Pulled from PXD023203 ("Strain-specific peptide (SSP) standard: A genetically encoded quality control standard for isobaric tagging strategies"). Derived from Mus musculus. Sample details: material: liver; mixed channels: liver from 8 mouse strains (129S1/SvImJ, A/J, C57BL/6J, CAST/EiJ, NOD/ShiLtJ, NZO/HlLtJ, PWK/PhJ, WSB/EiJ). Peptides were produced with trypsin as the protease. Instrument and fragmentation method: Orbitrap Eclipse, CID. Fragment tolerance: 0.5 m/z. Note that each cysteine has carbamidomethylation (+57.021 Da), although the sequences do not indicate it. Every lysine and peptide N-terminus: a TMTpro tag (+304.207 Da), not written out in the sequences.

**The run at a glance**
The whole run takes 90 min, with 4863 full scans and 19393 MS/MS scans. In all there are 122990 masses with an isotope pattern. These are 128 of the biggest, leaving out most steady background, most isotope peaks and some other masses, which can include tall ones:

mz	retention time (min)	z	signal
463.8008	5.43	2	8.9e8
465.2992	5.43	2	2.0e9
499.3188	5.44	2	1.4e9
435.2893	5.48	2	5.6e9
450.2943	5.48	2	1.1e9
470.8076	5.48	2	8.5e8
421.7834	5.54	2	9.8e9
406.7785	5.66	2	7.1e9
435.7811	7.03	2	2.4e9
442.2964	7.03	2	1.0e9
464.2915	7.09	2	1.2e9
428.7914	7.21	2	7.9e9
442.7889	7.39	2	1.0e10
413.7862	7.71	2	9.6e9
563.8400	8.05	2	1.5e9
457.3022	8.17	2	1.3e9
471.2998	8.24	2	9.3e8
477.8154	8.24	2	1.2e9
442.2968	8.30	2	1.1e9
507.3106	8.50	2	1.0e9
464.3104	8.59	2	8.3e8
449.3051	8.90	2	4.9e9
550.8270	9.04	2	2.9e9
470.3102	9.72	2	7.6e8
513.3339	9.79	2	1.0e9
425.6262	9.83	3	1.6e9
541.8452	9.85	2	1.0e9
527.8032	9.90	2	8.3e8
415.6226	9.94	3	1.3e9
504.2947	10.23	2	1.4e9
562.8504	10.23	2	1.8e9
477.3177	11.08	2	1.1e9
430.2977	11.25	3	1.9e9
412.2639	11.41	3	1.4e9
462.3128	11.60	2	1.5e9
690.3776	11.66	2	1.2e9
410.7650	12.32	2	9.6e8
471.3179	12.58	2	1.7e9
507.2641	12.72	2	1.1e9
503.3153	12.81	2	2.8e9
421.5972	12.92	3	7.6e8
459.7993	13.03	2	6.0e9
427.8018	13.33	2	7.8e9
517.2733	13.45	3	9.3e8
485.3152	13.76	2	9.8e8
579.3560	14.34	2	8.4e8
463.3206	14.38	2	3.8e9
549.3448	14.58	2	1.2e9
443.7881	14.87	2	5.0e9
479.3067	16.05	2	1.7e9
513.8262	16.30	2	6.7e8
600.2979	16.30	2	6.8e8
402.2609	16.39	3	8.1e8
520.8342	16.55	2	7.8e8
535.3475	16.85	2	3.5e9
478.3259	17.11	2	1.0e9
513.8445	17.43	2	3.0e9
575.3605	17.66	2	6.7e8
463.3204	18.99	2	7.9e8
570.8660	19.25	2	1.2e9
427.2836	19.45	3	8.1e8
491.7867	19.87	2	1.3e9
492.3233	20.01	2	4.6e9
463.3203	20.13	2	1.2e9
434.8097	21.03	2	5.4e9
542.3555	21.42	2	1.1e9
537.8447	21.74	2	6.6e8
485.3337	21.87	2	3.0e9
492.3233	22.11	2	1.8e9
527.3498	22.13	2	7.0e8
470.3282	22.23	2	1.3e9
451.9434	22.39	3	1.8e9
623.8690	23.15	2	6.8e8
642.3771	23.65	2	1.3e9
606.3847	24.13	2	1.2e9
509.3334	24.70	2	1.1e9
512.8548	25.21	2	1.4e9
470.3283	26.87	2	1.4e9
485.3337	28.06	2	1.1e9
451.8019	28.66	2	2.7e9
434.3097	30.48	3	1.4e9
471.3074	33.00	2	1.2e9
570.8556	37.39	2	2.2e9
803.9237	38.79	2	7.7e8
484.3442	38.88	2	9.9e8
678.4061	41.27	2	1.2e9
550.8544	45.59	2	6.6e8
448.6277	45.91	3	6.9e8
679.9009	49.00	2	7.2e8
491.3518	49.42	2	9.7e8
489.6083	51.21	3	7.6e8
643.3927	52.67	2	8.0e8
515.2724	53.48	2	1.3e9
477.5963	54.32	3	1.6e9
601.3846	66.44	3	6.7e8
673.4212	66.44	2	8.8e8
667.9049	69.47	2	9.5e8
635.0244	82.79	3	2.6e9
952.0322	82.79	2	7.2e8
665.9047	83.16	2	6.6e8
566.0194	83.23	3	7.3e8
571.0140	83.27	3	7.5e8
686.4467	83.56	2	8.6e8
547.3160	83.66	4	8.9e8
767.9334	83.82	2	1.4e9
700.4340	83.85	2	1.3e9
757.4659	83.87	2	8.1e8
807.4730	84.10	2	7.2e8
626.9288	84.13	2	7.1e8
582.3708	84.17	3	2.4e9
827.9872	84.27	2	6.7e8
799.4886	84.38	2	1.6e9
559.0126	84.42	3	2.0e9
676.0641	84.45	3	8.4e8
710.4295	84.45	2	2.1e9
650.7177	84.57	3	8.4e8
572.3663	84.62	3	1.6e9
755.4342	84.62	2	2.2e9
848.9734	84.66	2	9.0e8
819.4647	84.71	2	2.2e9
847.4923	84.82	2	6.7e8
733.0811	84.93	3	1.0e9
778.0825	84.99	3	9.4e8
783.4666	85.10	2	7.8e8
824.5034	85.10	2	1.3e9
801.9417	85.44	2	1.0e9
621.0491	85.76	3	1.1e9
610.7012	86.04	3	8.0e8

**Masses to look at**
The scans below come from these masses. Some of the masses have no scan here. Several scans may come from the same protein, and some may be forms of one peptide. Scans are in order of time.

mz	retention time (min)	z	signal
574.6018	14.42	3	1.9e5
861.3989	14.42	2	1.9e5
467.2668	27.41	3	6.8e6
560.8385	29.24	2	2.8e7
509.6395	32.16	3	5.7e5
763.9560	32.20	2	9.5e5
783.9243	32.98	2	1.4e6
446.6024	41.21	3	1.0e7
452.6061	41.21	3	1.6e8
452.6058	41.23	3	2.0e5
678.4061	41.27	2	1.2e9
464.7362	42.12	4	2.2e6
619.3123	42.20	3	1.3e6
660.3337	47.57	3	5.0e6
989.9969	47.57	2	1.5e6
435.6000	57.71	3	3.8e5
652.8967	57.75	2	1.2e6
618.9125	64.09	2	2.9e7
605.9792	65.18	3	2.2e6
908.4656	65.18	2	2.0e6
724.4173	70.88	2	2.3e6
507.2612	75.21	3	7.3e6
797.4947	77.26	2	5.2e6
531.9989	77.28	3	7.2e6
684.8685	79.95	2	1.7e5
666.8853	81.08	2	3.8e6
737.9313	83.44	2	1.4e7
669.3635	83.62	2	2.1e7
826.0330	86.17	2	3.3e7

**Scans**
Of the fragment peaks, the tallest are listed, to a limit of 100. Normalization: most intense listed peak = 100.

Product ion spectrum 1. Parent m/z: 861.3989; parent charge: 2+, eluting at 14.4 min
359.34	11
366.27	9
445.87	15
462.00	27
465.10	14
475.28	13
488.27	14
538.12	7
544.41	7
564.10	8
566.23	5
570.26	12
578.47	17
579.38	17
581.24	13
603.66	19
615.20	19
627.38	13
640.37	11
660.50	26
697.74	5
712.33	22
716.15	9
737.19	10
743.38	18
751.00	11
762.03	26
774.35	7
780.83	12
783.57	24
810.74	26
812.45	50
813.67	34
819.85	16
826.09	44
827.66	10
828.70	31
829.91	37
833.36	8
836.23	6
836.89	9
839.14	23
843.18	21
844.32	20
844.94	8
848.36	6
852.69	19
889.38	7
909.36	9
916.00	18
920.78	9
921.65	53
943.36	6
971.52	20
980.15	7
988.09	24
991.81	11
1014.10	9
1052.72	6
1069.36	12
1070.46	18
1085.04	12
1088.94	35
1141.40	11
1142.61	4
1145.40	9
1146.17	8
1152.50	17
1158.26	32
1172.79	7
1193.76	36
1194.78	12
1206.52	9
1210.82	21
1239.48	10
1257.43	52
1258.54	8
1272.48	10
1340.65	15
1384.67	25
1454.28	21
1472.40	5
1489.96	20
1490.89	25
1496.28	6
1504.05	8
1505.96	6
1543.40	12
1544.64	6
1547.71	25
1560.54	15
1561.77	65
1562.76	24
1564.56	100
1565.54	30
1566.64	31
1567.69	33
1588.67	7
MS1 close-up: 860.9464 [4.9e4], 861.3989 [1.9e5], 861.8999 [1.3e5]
Annotation: 465.10 -> b1; 566.23 -> b2; 581.24 -> y4; 909.36 -> y8; 943.36 -> a6; 971.52 -> b6; 1069.36 -> y9; 1070.46 -> b7; 1141.40 -> b8; 1257.43 -> y11; 1258.54 -> y11 M+1; 1384.67 -> b10; 1547.71 -> b11
Call: CTSCGTVAENYR, probability 90%
Source protein: NAD-dependent protein deacylase sirtuin-5, mitochondrial (Sirt5, Q8K2C6)

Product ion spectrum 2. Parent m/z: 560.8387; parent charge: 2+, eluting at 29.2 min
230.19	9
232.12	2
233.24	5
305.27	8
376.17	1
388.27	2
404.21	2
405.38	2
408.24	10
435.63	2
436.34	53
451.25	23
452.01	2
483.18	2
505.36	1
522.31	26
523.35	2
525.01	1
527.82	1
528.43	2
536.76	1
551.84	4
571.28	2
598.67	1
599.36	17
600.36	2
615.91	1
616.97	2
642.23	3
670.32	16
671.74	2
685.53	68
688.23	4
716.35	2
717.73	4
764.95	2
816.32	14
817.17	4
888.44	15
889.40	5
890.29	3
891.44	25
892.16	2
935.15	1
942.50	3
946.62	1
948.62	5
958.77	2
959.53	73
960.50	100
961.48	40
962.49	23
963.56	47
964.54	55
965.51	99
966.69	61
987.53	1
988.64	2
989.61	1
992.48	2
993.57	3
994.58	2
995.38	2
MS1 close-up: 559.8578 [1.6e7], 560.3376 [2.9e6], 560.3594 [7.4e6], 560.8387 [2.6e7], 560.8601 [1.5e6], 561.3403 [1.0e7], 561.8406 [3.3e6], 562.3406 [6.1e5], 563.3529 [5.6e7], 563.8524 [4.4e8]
Annotation: -
Call: no reliable match

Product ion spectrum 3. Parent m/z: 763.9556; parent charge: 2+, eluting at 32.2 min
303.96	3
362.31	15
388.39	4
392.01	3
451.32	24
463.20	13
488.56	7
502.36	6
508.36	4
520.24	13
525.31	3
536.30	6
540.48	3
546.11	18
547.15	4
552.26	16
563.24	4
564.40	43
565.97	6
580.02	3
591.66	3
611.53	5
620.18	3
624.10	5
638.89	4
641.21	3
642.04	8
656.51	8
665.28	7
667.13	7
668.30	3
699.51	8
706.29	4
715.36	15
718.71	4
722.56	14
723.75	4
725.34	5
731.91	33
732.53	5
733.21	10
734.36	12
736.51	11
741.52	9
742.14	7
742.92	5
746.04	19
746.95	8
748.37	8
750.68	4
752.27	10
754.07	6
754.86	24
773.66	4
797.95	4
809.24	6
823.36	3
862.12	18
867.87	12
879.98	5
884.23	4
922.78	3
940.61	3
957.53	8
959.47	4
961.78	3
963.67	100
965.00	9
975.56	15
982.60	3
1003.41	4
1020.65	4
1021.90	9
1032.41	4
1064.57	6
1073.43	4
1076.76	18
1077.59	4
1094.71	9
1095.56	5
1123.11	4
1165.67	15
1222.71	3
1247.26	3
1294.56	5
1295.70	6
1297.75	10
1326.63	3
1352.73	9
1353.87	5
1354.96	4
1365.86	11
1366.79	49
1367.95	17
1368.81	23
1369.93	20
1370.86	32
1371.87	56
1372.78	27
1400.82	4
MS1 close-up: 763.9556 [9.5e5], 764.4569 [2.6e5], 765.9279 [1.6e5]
Annotation: 362.31 -> b1; 451.32 -> y1; 463.20 -> b2; 536.30 -> a3; 552.26 -> y2; 564.40 -> b3; 752.27 -> y4; 754.86 -> parent-18^2+; 957.53 -> b8-18; 963.67 -> y7; 975.56 -> b8; 1064.57 -> y8; 1076.76 -> b9; 1077.59 -> b9 M+1; 1165.67 -> y9
Call: GTTPGGSITK, probability 99%
Source protein: Methylcrotonoyl-CoA carboxylase subunit alpha, mitochondrial (Mccc1, Q99MR8)

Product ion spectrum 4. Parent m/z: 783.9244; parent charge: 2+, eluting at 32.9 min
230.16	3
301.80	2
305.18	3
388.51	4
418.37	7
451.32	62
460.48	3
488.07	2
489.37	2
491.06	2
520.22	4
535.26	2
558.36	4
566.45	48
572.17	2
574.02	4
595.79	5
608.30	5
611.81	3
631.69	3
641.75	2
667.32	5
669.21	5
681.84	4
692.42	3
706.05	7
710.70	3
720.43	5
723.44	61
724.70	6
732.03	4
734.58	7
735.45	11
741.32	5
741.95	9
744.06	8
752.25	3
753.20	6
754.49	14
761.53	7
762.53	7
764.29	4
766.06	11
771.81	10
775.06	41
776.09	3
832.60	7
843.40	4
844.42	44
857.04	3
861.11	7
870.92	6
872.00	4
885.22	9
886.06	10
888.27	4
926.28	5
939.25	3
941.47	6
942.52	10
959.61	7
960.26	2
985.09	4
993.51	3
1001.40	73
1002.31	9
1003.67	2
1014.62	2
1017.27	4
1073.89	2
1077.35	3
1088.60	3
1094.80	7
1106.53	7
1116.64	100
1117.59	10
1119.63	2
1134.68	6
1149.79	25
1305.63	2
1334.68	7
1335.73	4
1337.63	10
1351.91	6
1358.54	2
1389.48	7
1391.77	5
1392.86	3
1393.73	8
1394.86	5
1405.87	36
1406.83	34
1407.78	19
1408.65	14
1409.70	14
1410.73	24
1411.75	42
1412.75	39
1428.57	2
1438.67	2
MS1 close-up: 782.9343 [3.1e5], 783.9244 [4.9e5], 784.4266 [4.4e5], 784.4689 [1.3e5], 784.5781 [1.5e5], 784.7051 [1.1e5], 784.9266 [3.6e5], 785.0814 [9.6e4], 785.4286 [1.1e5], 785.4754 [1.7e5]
Annotation: 451.32 -> y1; 566.45 -> y2; 608.30 -> b2; 723.44 -> b3; 775.06 -> parent-18^2+; 844.42 -> y4; 941.47 -> y5-18; 942.52 -> y5-17; 959.61 -> y5; 1001.40 -> b5; 1002.31 -> b5 M+1; 1106.53 -> y6; 1116.64 -> b6; 1117.59 -> b6 M+1
Call: RFDYDDK, probability 99%
Source protein: Cytochrome P450 2E1 (Cyp2e1, Q05421)

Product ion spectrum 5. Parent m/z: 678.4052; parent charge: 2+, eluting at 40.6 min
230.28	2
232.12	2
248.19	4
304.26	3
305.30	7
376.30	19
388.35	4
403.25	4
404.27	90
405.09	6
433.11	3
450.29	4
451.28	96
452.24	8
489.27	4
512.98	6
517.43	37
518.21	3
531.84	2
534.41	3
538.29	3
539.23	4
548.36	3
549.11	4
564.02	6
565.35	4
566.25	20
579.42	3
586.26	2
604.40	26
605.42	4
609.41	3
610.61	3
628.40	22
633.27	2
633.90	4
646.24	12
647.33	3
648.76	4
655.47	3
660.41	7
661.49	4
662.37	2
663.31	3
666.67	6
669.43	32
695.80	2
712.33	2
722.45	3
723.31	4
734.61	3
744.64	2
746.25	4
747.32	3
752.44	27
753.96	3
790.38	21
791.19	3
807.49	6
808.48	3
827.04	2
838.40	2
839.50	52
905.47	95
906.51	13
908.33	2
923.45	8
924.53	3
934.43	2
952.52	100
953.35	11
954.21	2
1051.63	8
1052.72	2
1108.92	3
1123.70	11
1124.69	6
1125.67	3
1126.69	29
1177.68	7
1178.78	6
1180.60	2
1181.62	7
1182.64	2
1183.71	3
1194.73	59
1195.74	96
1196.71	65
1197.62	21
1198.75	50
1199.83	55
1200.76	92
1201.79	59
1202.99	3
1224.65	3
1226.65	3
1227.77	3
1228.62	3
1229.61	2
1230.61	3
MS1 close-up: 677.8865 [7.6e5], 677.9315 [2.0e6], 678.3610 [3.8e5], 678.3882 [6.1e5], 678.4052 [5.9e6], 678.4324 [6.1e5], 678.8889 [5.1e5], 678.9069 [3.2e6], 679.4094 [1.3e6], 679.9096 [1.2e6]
Annotation: 376.30 -> a1; 404.27 -> b1; 405.09 -> b1 M+1; 451.28 -> y1; 452.24 -> y1 M+1; 489.27 -> a2; 517.43 -> b2; 548.36 -> y2-18; 566.25 -> y2; 604.40 -> b3; 605.42 -> b3 M+1; 669.43 -> parent-18^2+; 752.44 -> y4; 790.38 -> b5; 791.19 -> b5 M+1; 839.50 -> y5; 905.47 -> b6; 906.51 -> b6 M+1; 952.52 -> y6; 953.35 -> y6 M+1
Call: VLSGEDK, probability 99%
Source protein: Hemoglobin subunit alpha (Hba, P01942) (or a close relative)

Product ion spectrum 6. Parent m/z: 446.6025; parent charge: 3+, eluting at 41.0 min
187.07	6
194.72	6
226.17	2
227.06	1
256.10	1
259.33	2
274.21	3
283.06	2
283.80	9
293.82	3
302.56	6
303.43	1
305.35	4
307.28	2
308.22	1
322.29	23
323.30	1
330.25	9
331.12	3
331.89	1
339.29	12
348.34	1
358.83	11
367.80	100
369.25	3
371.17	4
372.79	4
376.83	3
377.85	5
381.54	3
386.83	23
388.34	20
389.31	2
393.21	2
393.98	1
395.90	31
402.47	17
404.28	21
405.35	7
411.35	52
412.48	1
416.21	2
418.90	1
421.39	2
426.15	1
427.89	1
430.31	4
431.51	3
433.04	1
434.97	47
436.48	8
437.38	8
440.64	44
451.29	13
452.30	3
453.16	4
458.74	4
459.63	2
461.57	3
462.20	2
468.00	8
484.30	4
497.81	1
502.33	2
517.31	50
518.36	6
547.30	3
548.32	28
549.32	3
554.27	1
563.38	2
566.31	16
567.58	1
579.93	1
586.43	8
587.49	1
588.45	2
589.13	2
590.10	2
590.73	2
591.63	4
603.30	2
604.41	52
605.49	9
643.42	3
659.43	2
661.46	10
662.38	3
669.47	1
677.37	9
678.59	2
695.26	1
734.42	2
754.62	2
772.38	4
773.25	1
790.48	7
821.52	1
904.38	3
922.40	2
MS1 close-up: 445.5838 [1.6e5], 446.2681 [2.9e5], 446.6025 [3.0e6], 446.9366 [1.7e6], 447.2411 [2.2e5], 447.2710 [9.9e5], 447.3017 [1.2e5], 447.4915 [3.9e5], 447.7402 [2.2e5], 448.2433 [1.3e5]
Annotation: -
Call: not identified

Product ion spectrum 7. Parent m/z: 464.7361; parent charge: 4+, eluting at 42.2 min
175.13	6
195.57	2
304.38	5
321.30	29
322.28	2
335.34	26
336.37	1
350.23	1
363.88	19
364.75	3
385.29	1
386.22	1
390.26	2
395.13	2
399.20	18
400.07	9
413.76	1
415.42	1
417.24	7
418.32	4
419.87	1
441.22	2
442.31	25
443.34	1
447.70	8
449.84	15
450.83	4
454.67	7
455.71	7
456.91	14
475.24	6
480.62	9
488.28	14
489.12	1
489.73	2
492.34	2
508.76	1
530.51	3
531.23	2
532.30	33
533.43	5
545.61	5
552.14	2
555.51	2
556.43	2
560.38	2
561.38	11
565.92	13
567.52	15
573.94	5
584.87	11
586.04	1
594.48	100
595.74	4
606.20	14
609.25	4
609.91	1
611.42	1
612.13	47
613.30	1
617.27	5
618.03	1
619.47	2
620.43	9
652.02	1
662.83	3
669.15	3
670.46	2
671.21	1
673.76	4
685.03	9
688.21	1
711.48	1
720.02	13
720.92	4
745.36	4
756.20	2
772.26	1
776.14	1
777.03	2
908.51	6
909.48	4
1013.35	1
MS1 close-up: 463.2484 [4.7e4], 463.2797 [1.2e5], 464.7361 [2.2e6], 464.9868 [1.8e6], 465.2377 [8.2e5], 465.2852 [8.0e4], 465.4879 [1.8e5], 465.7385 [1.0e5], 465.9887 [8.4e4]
Annotation: 175.13 -> y1; 335.34 -> b4^2+; 363.88 -> b5^2+; 390.26 -> a1; 399.20 -> b6^2+ or y3-18; 417.24 -> y3; 442.31 -> y12^3+; 454.67 -> y8^2+; 475.24 -> b2; 488.28 -> y4; 489.12 -> y4 M+1; 530.51 -> y9^2+; 532.30 -> b3; 533.43 -> b3 M+1; 565.92 -> y10^2+; 584.87 -> b9^2+; 594.48 -> y11^2+; 617.27 -> y5; 620.43 -> b10^2+; 662.83 -> y12^2+; 685.03 -> b11^2+; 720.02 -> y14^2+; 745.36 -> y7; 908.51 -> y8; 909.48 -> y8 M+1
Call: IGGHGAEYGAEALER and a sodium ion in place of a proton (+21.982 Da), position not fixed by the fragments, probability 90%
Source protein: Hemoglobin subunit alpha (Hba, P01942) (or a close relative)

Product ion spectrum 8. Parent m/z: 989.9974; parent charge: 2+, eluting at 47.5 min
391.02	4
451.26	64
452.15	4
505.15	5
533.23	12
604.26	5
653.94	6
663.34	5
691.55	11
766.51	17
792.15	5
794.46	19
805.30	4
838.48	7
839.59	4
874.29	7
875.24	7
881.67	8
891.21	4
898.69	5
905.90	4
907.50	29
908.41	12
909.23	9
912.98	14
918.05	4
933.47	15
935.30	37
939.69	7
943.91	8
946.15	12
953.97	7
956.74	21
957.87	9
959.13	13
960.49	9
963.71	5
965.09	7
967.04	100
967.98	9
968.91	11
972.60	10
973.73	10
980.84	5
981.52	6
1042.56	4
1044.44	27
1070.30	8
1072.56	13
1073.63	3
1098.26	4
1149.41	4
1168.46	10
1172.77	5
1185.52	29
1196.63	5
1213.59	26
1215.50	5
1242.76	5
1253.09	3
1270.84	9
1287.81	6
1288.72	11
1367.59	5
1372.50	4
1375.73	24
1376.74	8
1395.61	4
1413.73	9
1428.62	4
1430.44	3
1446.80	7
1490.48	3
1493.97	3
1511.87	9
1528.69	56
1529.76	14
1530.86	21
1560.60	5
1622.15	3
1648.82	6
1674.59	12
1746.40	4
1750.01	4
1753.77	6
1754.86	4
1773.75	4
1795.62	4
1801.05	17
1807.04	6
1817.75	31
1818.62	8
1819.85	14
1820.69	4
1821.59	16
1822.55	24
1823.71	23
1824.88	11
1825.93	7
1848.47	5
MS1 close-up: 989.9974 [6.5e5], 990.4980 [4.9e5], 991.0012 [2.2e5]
Annotation: 451.26 -> y1; 452.15 -> y1 M+1; 533.23 -> b2; 604.26 -> b3; 691.55 -> b4; 794.46 -> y4; 907.50 -> b6; 908.41 -> b6 M+1; 1042.56 -> a7; 1072.56 -> y6; 1073.63 -> y6 M+1; 1168.46 -> b8-17; 1185.52 -> b8; 1288.72 -> y8; 1375.73 -> y9; 1376.74 -> y9 M+1; 1395.61 -> b10-18; 1413.73 -> b10; 1428.62 -> y10-18; 1446.80 -> y10; 1528.69 -> b11; 1529.76 -> b11 M+1
Call: NNASTDYDLS[Formyl]DK, probability 85%
Source protein: Large ribosomal subunit protein uL3 (Rpl3, P27659)

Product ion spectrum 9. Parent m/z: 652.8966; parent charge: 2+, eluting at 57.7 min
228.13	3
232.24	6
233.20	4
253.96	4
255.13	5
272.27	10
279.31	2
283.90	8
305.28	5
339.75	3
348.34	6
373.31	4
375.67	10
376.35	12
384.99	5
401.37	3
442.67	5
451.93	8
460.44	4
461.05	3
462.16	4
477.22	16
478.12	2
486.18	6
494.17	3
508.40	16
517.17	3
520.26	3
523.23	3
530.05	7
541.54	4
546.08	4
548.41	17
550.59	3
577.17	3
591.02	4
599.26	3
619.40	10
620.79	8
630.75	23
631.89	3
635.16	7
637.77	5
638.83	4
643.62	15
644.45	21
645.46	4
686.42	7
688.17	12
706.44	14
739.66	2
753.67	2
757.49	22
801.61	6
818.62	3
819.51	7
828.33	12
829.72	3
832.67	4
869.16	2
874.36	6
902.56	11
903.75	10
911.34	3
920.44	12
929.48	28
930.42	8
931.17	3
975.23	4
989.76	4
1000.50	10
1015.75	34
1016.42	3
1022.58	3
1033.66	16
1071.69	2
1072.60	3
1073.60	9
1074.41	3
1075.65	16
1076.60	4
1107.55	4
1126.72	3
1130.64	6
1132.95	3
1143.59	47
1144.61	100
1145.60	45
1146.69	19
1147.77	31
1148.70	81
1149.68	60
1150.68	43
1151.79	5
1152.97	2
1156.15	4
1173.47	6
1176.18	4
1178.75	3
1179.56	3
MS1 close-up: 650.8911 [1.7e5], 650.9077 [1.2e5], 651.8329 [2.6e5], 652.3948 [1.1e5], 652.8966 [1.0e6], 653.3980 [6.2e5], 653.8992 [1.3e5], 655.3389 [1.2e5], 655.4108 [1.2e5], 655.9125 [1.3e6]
Annotation: 255.13 -> y2-17; 272.27 -> y2; 348.34 -> a1; 376.35 -> b1; 477.22 -> b2; 478.12 -> b2 M+1; 486.18 -> y4; 548.41 -> b3; 619.40 -> b4; 686.42 -> y6; 706.44 -> b5; 757.49 -> y7; 801.61 -> b6-18; 819.51 -> b6; 828.33 -> y8; 902.56 -> b7-18; 920.44 -> b7; 929.48 -> y9; 930.42 -> y9 M+1; 1015.75 -> b8-18; 1033.66 -> b8; 1130.64 -> b9
Call: ATAASLTIPR, probability 99%
Source protein: Tapasin (Tapbp, Q9R233)

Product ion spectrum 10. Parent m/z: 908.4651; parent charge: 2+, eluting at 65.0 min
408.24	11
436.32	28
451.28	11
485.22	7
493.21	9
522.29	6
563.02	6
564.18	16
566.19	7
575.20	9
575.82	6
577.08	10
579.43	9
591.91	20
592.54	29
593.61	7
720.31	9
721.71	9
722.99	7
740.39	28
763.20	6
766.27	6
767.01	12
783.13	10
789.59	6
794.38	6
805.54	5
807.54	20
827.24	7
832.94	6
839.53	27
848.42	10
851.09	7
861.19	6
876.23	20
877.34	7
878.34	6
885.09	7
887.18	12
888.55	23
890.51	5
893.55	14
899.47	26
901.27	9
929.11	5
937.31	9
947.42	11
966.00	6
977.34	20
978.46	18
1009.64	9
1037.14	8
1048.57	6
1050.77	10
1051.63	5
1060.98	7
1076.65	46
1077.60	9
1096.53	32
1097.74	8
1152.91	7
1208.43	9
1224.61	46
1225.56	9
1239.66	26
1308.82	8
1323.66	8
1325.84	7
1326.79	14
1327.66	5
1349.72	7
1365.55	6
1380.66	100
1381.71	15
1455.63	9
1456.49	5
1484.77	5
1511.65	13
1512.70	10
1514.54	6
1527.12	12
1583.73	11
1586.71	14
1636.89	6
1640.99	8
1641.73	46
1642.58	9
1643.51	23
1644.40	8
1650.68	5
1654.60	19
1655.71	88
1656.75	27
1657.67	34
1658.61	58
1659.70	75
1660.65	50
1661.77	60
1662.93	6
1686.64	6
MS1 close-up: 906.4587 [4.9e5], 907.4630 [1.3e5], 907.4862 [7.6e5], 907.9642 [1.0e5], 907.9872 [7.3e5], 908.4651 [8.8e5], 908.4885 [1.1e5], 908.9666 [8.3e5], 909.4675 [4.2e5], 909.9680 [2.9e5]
Annotation: 408.24 -> a1; 436.32 -> b1; 493.21 -> b2; 720.31 -> b4; 740.39 -> y6; 789.59 -> b5-18; 807.54 -> b5; 839.53 -> y7; 888.55 -> b6-18; 899.47 -> parent-18^2+; 1009.64 -> y9; 1076.65 -> b8; 1077.60 -> b8 M+1; 1096.53 -> y10; 1224.61 -> y11; 1225.56 -> y11 M+1; 1239.66 -> b9; 1308.82 -> b10-18; 1323.66 -> y12; 1326.79 -> b10; 1327.66 -> b10 M+1; 1380.66 -> y13; 1381.71 -> y13 M+1; 1455.63 -> b11; 1456.49 -> b11 M+1; 1641.73 -> b13; 1642.58 -> b13 M+1
Call: MGVQSVAVYSEADR, probability 99%
Source protein: Methylcrotonoyl-CoA carboxylase subunit alpha, mitochondrial (Mccc1, Q99MR8)

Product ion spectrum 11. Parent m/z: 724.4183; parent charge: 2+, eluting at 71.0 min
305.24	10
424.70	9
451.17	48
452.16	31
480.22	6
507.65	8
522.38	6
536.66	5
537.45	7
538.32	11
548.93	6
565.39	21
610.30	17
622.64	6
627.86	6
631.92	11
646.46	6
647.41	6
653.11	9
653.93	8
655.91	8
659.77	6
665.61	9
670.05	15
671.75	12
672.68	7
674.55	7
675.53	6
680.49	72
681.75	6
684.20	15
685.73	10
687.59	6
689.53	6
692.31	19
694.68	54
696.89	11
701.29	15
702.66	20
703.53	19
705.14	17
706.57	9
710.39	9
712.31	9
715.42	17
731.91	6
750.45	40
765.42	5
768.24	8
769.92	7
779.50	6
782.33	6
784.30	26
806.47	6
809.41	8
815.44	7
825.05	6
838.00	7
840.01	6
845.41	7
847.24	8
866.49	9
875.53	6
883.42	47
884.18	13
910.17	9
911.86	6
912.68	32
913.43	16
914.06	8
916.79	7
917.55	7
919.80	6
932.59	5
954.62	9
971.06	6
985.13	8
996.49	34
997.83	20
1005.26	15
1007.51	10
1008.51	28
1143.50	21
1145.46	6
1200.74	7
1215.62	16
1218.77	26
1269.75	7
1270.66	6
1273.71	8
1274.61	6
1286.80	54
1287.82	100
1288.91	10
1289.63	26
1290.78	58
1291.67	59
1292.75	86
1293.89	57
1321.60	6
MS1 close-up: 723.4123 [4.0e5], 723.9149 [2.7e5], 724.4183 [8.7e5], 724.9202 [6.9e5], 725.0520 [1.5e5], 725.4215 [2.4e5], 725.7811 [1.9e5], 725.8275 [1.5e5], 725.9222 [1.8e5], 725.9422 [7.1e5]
Annotation: 451.17 -> y1; 537.45 -> a2; 538.32 -> y2; 565.39 -> b2; 680.49 -> b3; 715.42 -> parent-18^2+; 768.24 -> y4; 809.41 -> b4; 866.49 -> y5-17; 883.42 -> y5; 996.49 -> y6
Call: FIDT[Formyl]TSK, probability 80%; or FIDTT[Formyl]SK, probability 10%
These differ only in where the modification sits.
Source protein: Large ribosomal subunit protein uL3 (Rpl3, P27659) (or a close relative)

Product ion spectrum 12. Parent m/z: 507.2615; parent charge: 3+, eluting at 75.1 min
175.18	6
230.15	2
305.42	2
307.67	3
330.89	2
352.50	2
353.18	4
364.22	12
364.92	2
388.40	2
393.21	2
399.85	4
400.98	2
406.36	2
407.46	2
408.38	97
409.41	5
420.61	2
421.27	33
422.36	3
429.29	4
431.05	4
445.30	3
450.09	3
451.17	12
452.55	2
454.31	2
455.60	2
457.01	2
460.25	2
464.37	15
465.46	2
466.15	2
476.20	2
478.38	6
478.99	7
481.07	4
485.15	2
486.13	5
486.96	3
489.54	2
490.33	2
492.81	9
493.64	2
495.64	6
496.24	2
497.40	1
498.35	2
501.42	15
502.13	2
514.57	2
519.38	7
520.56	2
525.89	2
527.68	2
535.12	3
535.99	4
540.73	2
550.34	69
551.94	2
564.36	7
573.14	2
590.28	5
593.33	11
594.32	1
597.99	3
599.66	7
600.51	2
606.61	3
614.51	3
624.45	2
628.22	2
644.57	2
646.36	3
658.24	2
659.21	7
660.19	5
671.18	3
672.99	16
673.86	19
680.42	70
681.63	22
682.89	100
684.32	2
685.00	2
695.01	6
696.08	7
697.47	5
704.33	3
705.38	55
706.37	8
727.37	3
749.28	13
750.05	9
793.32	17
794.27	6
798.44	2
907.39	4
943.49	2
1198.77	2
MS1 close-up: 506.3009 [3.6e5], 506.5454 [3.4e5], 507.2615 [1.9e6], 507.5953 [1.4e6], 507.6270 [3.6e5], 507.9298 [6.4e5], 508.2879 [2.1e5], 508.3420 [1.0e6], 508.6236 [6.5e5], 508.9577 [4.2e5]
Annotation: 175.18 -> y1; 364.22 -> b4^2+; 399.85 -> b5^2+; 421.27 -> y3; 422.36 -> y3 M+1; 464.37 -> b6^2+; 519.38 -> b2; 520.56 -> b2 M+1; 550.34 -> b8^2+; 590.28 -> b3; 593.33 -> y5; 594.32 -> y5 M+1; 705.38 -> y6-17; 706.37 -> y6-17 M+1; 727.37 -> b4; 793.32 -> y7; 794.27 -> y7 M+1
Call: TLADAEGDVFR and a sodium ion in place of a proton (+21.982 Da), position not fixed by the fragments, probability 90%
Source protein: Methylmalonate-semialdehyde/malonate-semialdehyde dehydrogenase [acylating], mitochondrial (Aldh6a1, Q9EQ20)

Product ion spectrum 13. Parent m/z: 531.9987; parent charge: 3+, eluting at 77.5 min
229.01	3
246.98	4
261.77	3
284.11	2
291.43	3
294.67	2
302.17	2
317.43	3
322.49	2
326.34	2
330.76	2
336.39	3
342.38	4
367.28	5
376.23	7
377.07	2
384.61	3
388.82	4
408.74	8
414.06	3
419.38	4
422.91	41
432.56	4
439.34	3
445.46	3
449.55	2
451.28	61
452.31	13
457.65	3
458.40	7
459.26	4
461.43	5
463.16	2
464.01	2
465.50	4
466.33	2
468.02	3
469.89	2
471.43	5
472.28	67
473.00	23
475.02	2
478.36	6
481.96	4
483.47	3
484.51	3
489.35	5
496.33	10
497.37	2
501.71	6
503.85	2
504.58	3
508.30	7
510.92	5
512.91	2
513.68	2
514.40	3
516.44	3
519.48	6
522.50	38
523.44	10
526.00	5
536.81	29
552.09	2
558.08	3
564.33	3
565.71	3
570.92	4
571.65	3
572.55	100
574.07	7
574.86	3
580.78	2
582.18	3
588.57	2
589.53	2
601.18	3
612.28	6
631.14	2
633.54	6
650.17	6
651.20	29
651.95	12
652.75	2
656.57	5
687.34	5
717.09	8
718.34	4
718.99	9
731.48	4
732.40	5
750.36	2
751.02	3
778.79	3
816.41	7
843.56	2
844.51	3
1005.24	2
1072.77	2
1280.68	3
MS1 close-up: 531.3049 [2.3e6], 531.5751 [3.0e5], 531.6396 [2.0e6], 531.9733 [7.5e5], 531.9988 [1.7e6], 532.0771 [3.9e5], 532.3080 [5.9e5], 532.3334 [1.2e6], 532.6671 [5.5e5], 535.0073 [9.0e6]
Annotation: 422.91 -> b5^2+; 451.28 -> y1; 452.31 -> y1 M+1; 472.28 -> b6^2+; 496.33 -> y6^2+; 522.50 -> y2; 523.44 -> y2 M+1; 536.81 -> b7^2+; 572.55 -> b8^2+; 651.20 -> y3; 731.48 -> b4; 750.36 -> y4; 844.51 -> b5
Call: INAQLVEAK, probability 99%
Source protein: Phospholipid-transporting ATPase 11C (Atp11c, Q9QZW0)

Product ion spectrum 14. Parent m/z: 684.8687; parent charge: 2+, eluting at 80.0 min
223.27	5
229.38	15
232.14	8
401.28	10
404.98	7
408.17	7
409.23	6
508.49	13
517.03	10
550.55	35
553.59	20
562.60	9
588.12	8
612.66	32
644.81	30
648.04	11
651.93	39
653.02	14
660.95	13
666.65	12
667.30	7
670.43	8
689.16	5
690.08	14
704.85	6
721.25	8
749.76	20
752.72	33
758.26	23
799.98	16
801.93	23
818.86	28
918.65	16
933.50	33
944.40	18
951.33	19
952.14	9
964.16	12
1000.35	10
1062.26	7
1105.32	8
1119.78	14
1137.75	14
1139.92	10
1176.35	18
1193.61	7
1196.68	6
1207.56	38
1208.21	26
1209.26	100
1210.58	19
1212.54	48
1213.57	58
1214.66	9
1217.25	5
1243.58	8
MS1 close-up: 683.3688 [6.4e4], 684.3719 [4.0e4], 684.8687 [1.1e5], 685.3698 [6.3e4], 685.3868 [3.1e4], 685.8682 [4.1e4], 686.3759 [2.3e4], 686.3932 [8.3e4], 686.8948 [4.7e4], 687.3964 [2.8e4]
Annotation: 232.14 -> y2; 408.17 -> a1; 721.25 -> b4; 933.50 -> y9; 951.33 -> b6; 952.14 -> b6 M+1; 1137.75 -> b8
Call: MDGLMVVSGR, probability 70%
Source protein: Disco interacting protein 2 homolog C (Dip2c, E9PWR4), if the peptide is right

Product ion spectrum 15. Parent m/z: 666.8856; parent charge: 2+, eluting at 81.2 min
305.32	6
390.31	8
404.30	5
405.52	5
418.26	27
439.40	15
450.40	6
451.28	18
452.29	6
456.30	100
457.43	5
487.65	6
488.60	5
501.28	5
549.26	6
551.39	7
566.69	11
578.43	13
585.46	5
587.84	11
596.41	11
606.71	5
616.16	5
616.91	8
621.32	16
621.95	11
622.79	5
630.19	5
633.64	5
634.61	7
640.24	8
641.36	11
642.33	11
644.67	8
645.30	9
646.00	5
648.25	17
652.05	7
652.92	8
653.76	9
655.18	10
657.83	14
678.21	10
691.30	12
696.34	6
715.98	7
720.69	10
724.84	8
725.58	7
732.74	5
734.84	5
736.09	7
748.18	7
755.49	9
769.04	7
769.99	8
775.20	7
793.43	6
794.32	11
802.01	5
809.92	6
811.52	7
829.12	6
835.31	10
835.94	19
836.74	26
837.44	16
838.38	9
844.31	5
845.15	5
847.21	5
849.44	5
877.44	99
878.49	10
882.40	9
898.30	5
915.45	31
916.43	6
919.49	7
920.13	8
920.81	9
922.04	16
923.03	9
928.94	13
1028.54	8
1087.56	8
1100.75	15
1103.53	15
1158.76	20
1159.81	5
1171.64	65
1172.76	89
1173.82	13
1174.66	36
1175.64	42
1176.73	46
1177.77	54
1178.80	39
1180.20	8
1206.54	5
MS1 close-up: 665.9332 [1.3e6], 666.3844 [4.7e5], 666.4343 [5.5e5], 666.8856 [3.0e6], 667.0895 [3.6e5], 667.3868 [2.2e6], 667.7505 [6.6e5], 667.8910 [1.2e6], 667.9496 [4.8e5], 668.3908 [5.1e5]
Annotation: 390.31 -> a1; 418.26 -> b1; 456.30 -> y4; 457.43 -> y4 M+1; 578.43 -> b2; 585.46 -> y5; 642.33 -> y6; 657.83 -> parent-18^2+; 691.30 -> b3; 755.49 -> y7; 849.44 -> a5; 877.44 -> b5; 878.49 -> b5 M+1; 915.45 -> y8; 916.43 -> y8 M+1; 1087.56 -> b7; 1158.76 -> b8; 1159.81 -> b8 M+1
Call: LCLGEPLAR, probability 99%
Source protein: Cytochrome P450 2F2 (Cyp2f2, P33267)

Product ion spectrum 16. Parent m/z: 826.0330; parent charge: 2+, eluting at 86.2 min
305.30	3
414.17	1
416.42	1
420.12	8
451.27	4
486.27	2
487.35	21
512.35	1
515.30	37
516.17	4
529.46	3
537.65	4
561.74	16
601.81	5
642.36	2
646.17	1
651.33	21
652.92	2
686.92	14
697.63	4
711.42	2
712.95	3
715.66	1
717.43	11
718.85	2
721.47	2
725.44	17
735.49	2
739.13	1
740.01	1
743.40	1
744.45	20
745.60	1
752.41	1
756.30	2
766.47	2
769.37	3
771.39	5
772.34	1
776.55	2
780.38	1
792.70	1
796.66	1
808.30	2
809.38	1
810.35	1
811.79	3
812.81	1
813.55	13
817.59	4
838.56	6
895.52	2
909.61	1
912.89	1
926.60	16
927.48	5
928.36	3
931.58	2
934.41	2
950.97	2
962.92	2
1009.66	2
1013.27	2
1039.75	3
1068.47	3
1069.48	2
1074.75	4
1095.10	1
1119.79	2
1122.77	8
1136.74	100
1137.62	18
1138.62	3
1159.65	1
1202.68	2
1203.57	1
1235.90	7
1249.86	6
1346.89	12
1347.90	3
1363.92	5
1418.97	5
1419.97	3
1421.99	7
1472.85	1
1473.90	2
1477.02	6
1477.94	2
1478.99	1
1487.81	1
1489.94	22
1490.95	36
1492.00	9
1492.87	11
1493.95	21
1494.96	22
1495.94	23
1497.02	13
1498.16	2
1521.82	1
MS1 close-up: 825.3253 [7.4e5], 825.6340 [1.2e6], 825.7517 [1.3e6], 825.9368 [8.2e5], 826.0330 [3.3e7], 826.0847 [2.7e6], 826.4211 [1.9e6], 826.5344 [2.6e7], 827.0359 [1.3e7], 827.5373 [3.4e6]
Annotation: 487.35 -> a2; 515.30 -> b2; 516.17 -> b2 M+1; 529.46 -> y4; 697.63 -> a4; 725.44 -> b4; 813.55 -> y7; 838.56 -> b5; 926.60 -> y8; 927.48 -> y8 M+1; 1009.66 -> b7; 1039.75 -> y9; 1122.77 -> b8; 1136.74 -> y10; 1137.62 -> y10 M+1; 1235.90 -> b9; 1249.86 -> y11; 1346.89 -> b10-17; 1347.90 -> b10-17 M+1; 1363.92 -> b10; 1477.02 -> b11; 1477.94 -> b11 M+1
Call: PLPILGNLLQLR, probability 98%
Source protein: Cytochrome P450 2F2 (Cyp2f2, P33267) (or a close relative)

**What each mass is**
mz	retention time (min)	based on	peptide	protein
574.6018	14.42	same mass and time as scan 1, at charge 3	CTSCGTVAENYR	Sirt5
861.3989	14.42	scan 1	CTSCGTVAENYR	Sirt5
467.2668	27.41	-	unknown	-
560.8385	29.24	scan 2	unknown	-
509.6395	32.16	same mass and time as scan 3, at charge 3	GTTPGGSITK	Mccc1
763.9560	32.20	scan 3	GTTPGGSITK	Mccc1
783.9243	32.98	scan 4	RFDYDDK	Cyp2e1
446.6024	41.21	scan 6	unknown	-
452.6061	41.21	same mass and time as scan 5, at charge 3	VLSGEDK	Hba (or a close relative)
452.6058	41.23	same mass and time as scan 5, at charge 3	VLSGEDK	Hba (or a close relative)
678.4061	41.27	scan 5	VLSGEDK	Hba (or a close relative)
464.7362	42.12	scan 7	IGGHGAEYGAEALER plus a sodium ion in place of a proton (+21.982 Da), site not determined	Hba (or a close relative)
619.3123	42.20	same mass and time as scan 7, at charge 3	IGGHGAEYGAEALER with a sodium ion in place of a proton (+21.982 Da) (unlocalised)	Hba (or a close relative)
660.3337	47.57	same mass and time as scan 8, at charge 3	NNASTDYDLS[Formyl]DK	Rpl3
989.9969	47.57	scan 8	NNASTDYDLS[Formyl]DK	Rpl3
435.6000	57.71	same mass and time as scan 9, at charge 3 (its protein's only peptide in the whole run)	ATAASLTIPR	Tapbp (rests on one peptide)
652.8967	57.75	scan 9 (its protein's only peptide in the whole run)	ATAASLTIPR	Tapbp (rests on one peptide)
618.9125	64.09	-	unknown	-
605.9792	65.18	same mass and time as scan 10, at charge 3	MGVQSVAVYSEADR	Mccc1
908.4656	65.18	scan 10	MGVQSVAVYSEADR	Mccc1
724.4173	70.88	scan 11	FIDT[Formyl]TSK (site uncertain)	Rpl3 (or a close relative)
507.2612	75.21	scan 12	TLADAEGDVFR with a sodium ion in place of a proton (+21.982 Da) (unlocalised)	Aldh6a1
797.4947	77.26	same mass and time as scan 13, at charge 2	INAQLVEAK	Atp11c
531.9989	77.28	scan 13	INAQLVEAK	Atp11c
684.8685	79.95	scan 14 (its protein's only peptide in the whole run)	MDGLMVVSGR (uncertain)	Dip2c, if the peptide is right (rests on one peptide)
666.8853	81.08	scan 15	LCLGEPLAR	Cyp2f2
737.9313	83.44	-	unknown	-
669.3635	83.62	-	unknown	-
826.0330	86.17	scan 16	PLPILGNLLQLR	Cyp2f2 (or a close relative)

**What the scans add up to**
- Scans 3 and 10: 2 peptides of Methylcrotonoyl-CoA carboxylase subunit alpha, mitochondrial (Mccc1, Q99MR8). These scans cover residues 38-47 and 67-80 of its 717 residues.
- Scans 5 and 7: 2 peptides of Hemoglobin subunit alpha (Hba, P01942). These scans cover residues 2-8 and 18-32 of its 142 residues.
- Scans 8 and 11: 2 peptides of Large ribosomal subunit protein uL3 (Rpl3, P27659). These scans cover residues 301-312 and 367-373 of its 403 residues. 1 of the peptides could also come from a close relative.
- Scans 15 and 16: 2 peptides of Cytochrome P450 2F2 (Cyp2f2, P33267). These scans cover residues 36-47 and 435-443 of its 491 residues. 1 of the peptides could also come from a close relative.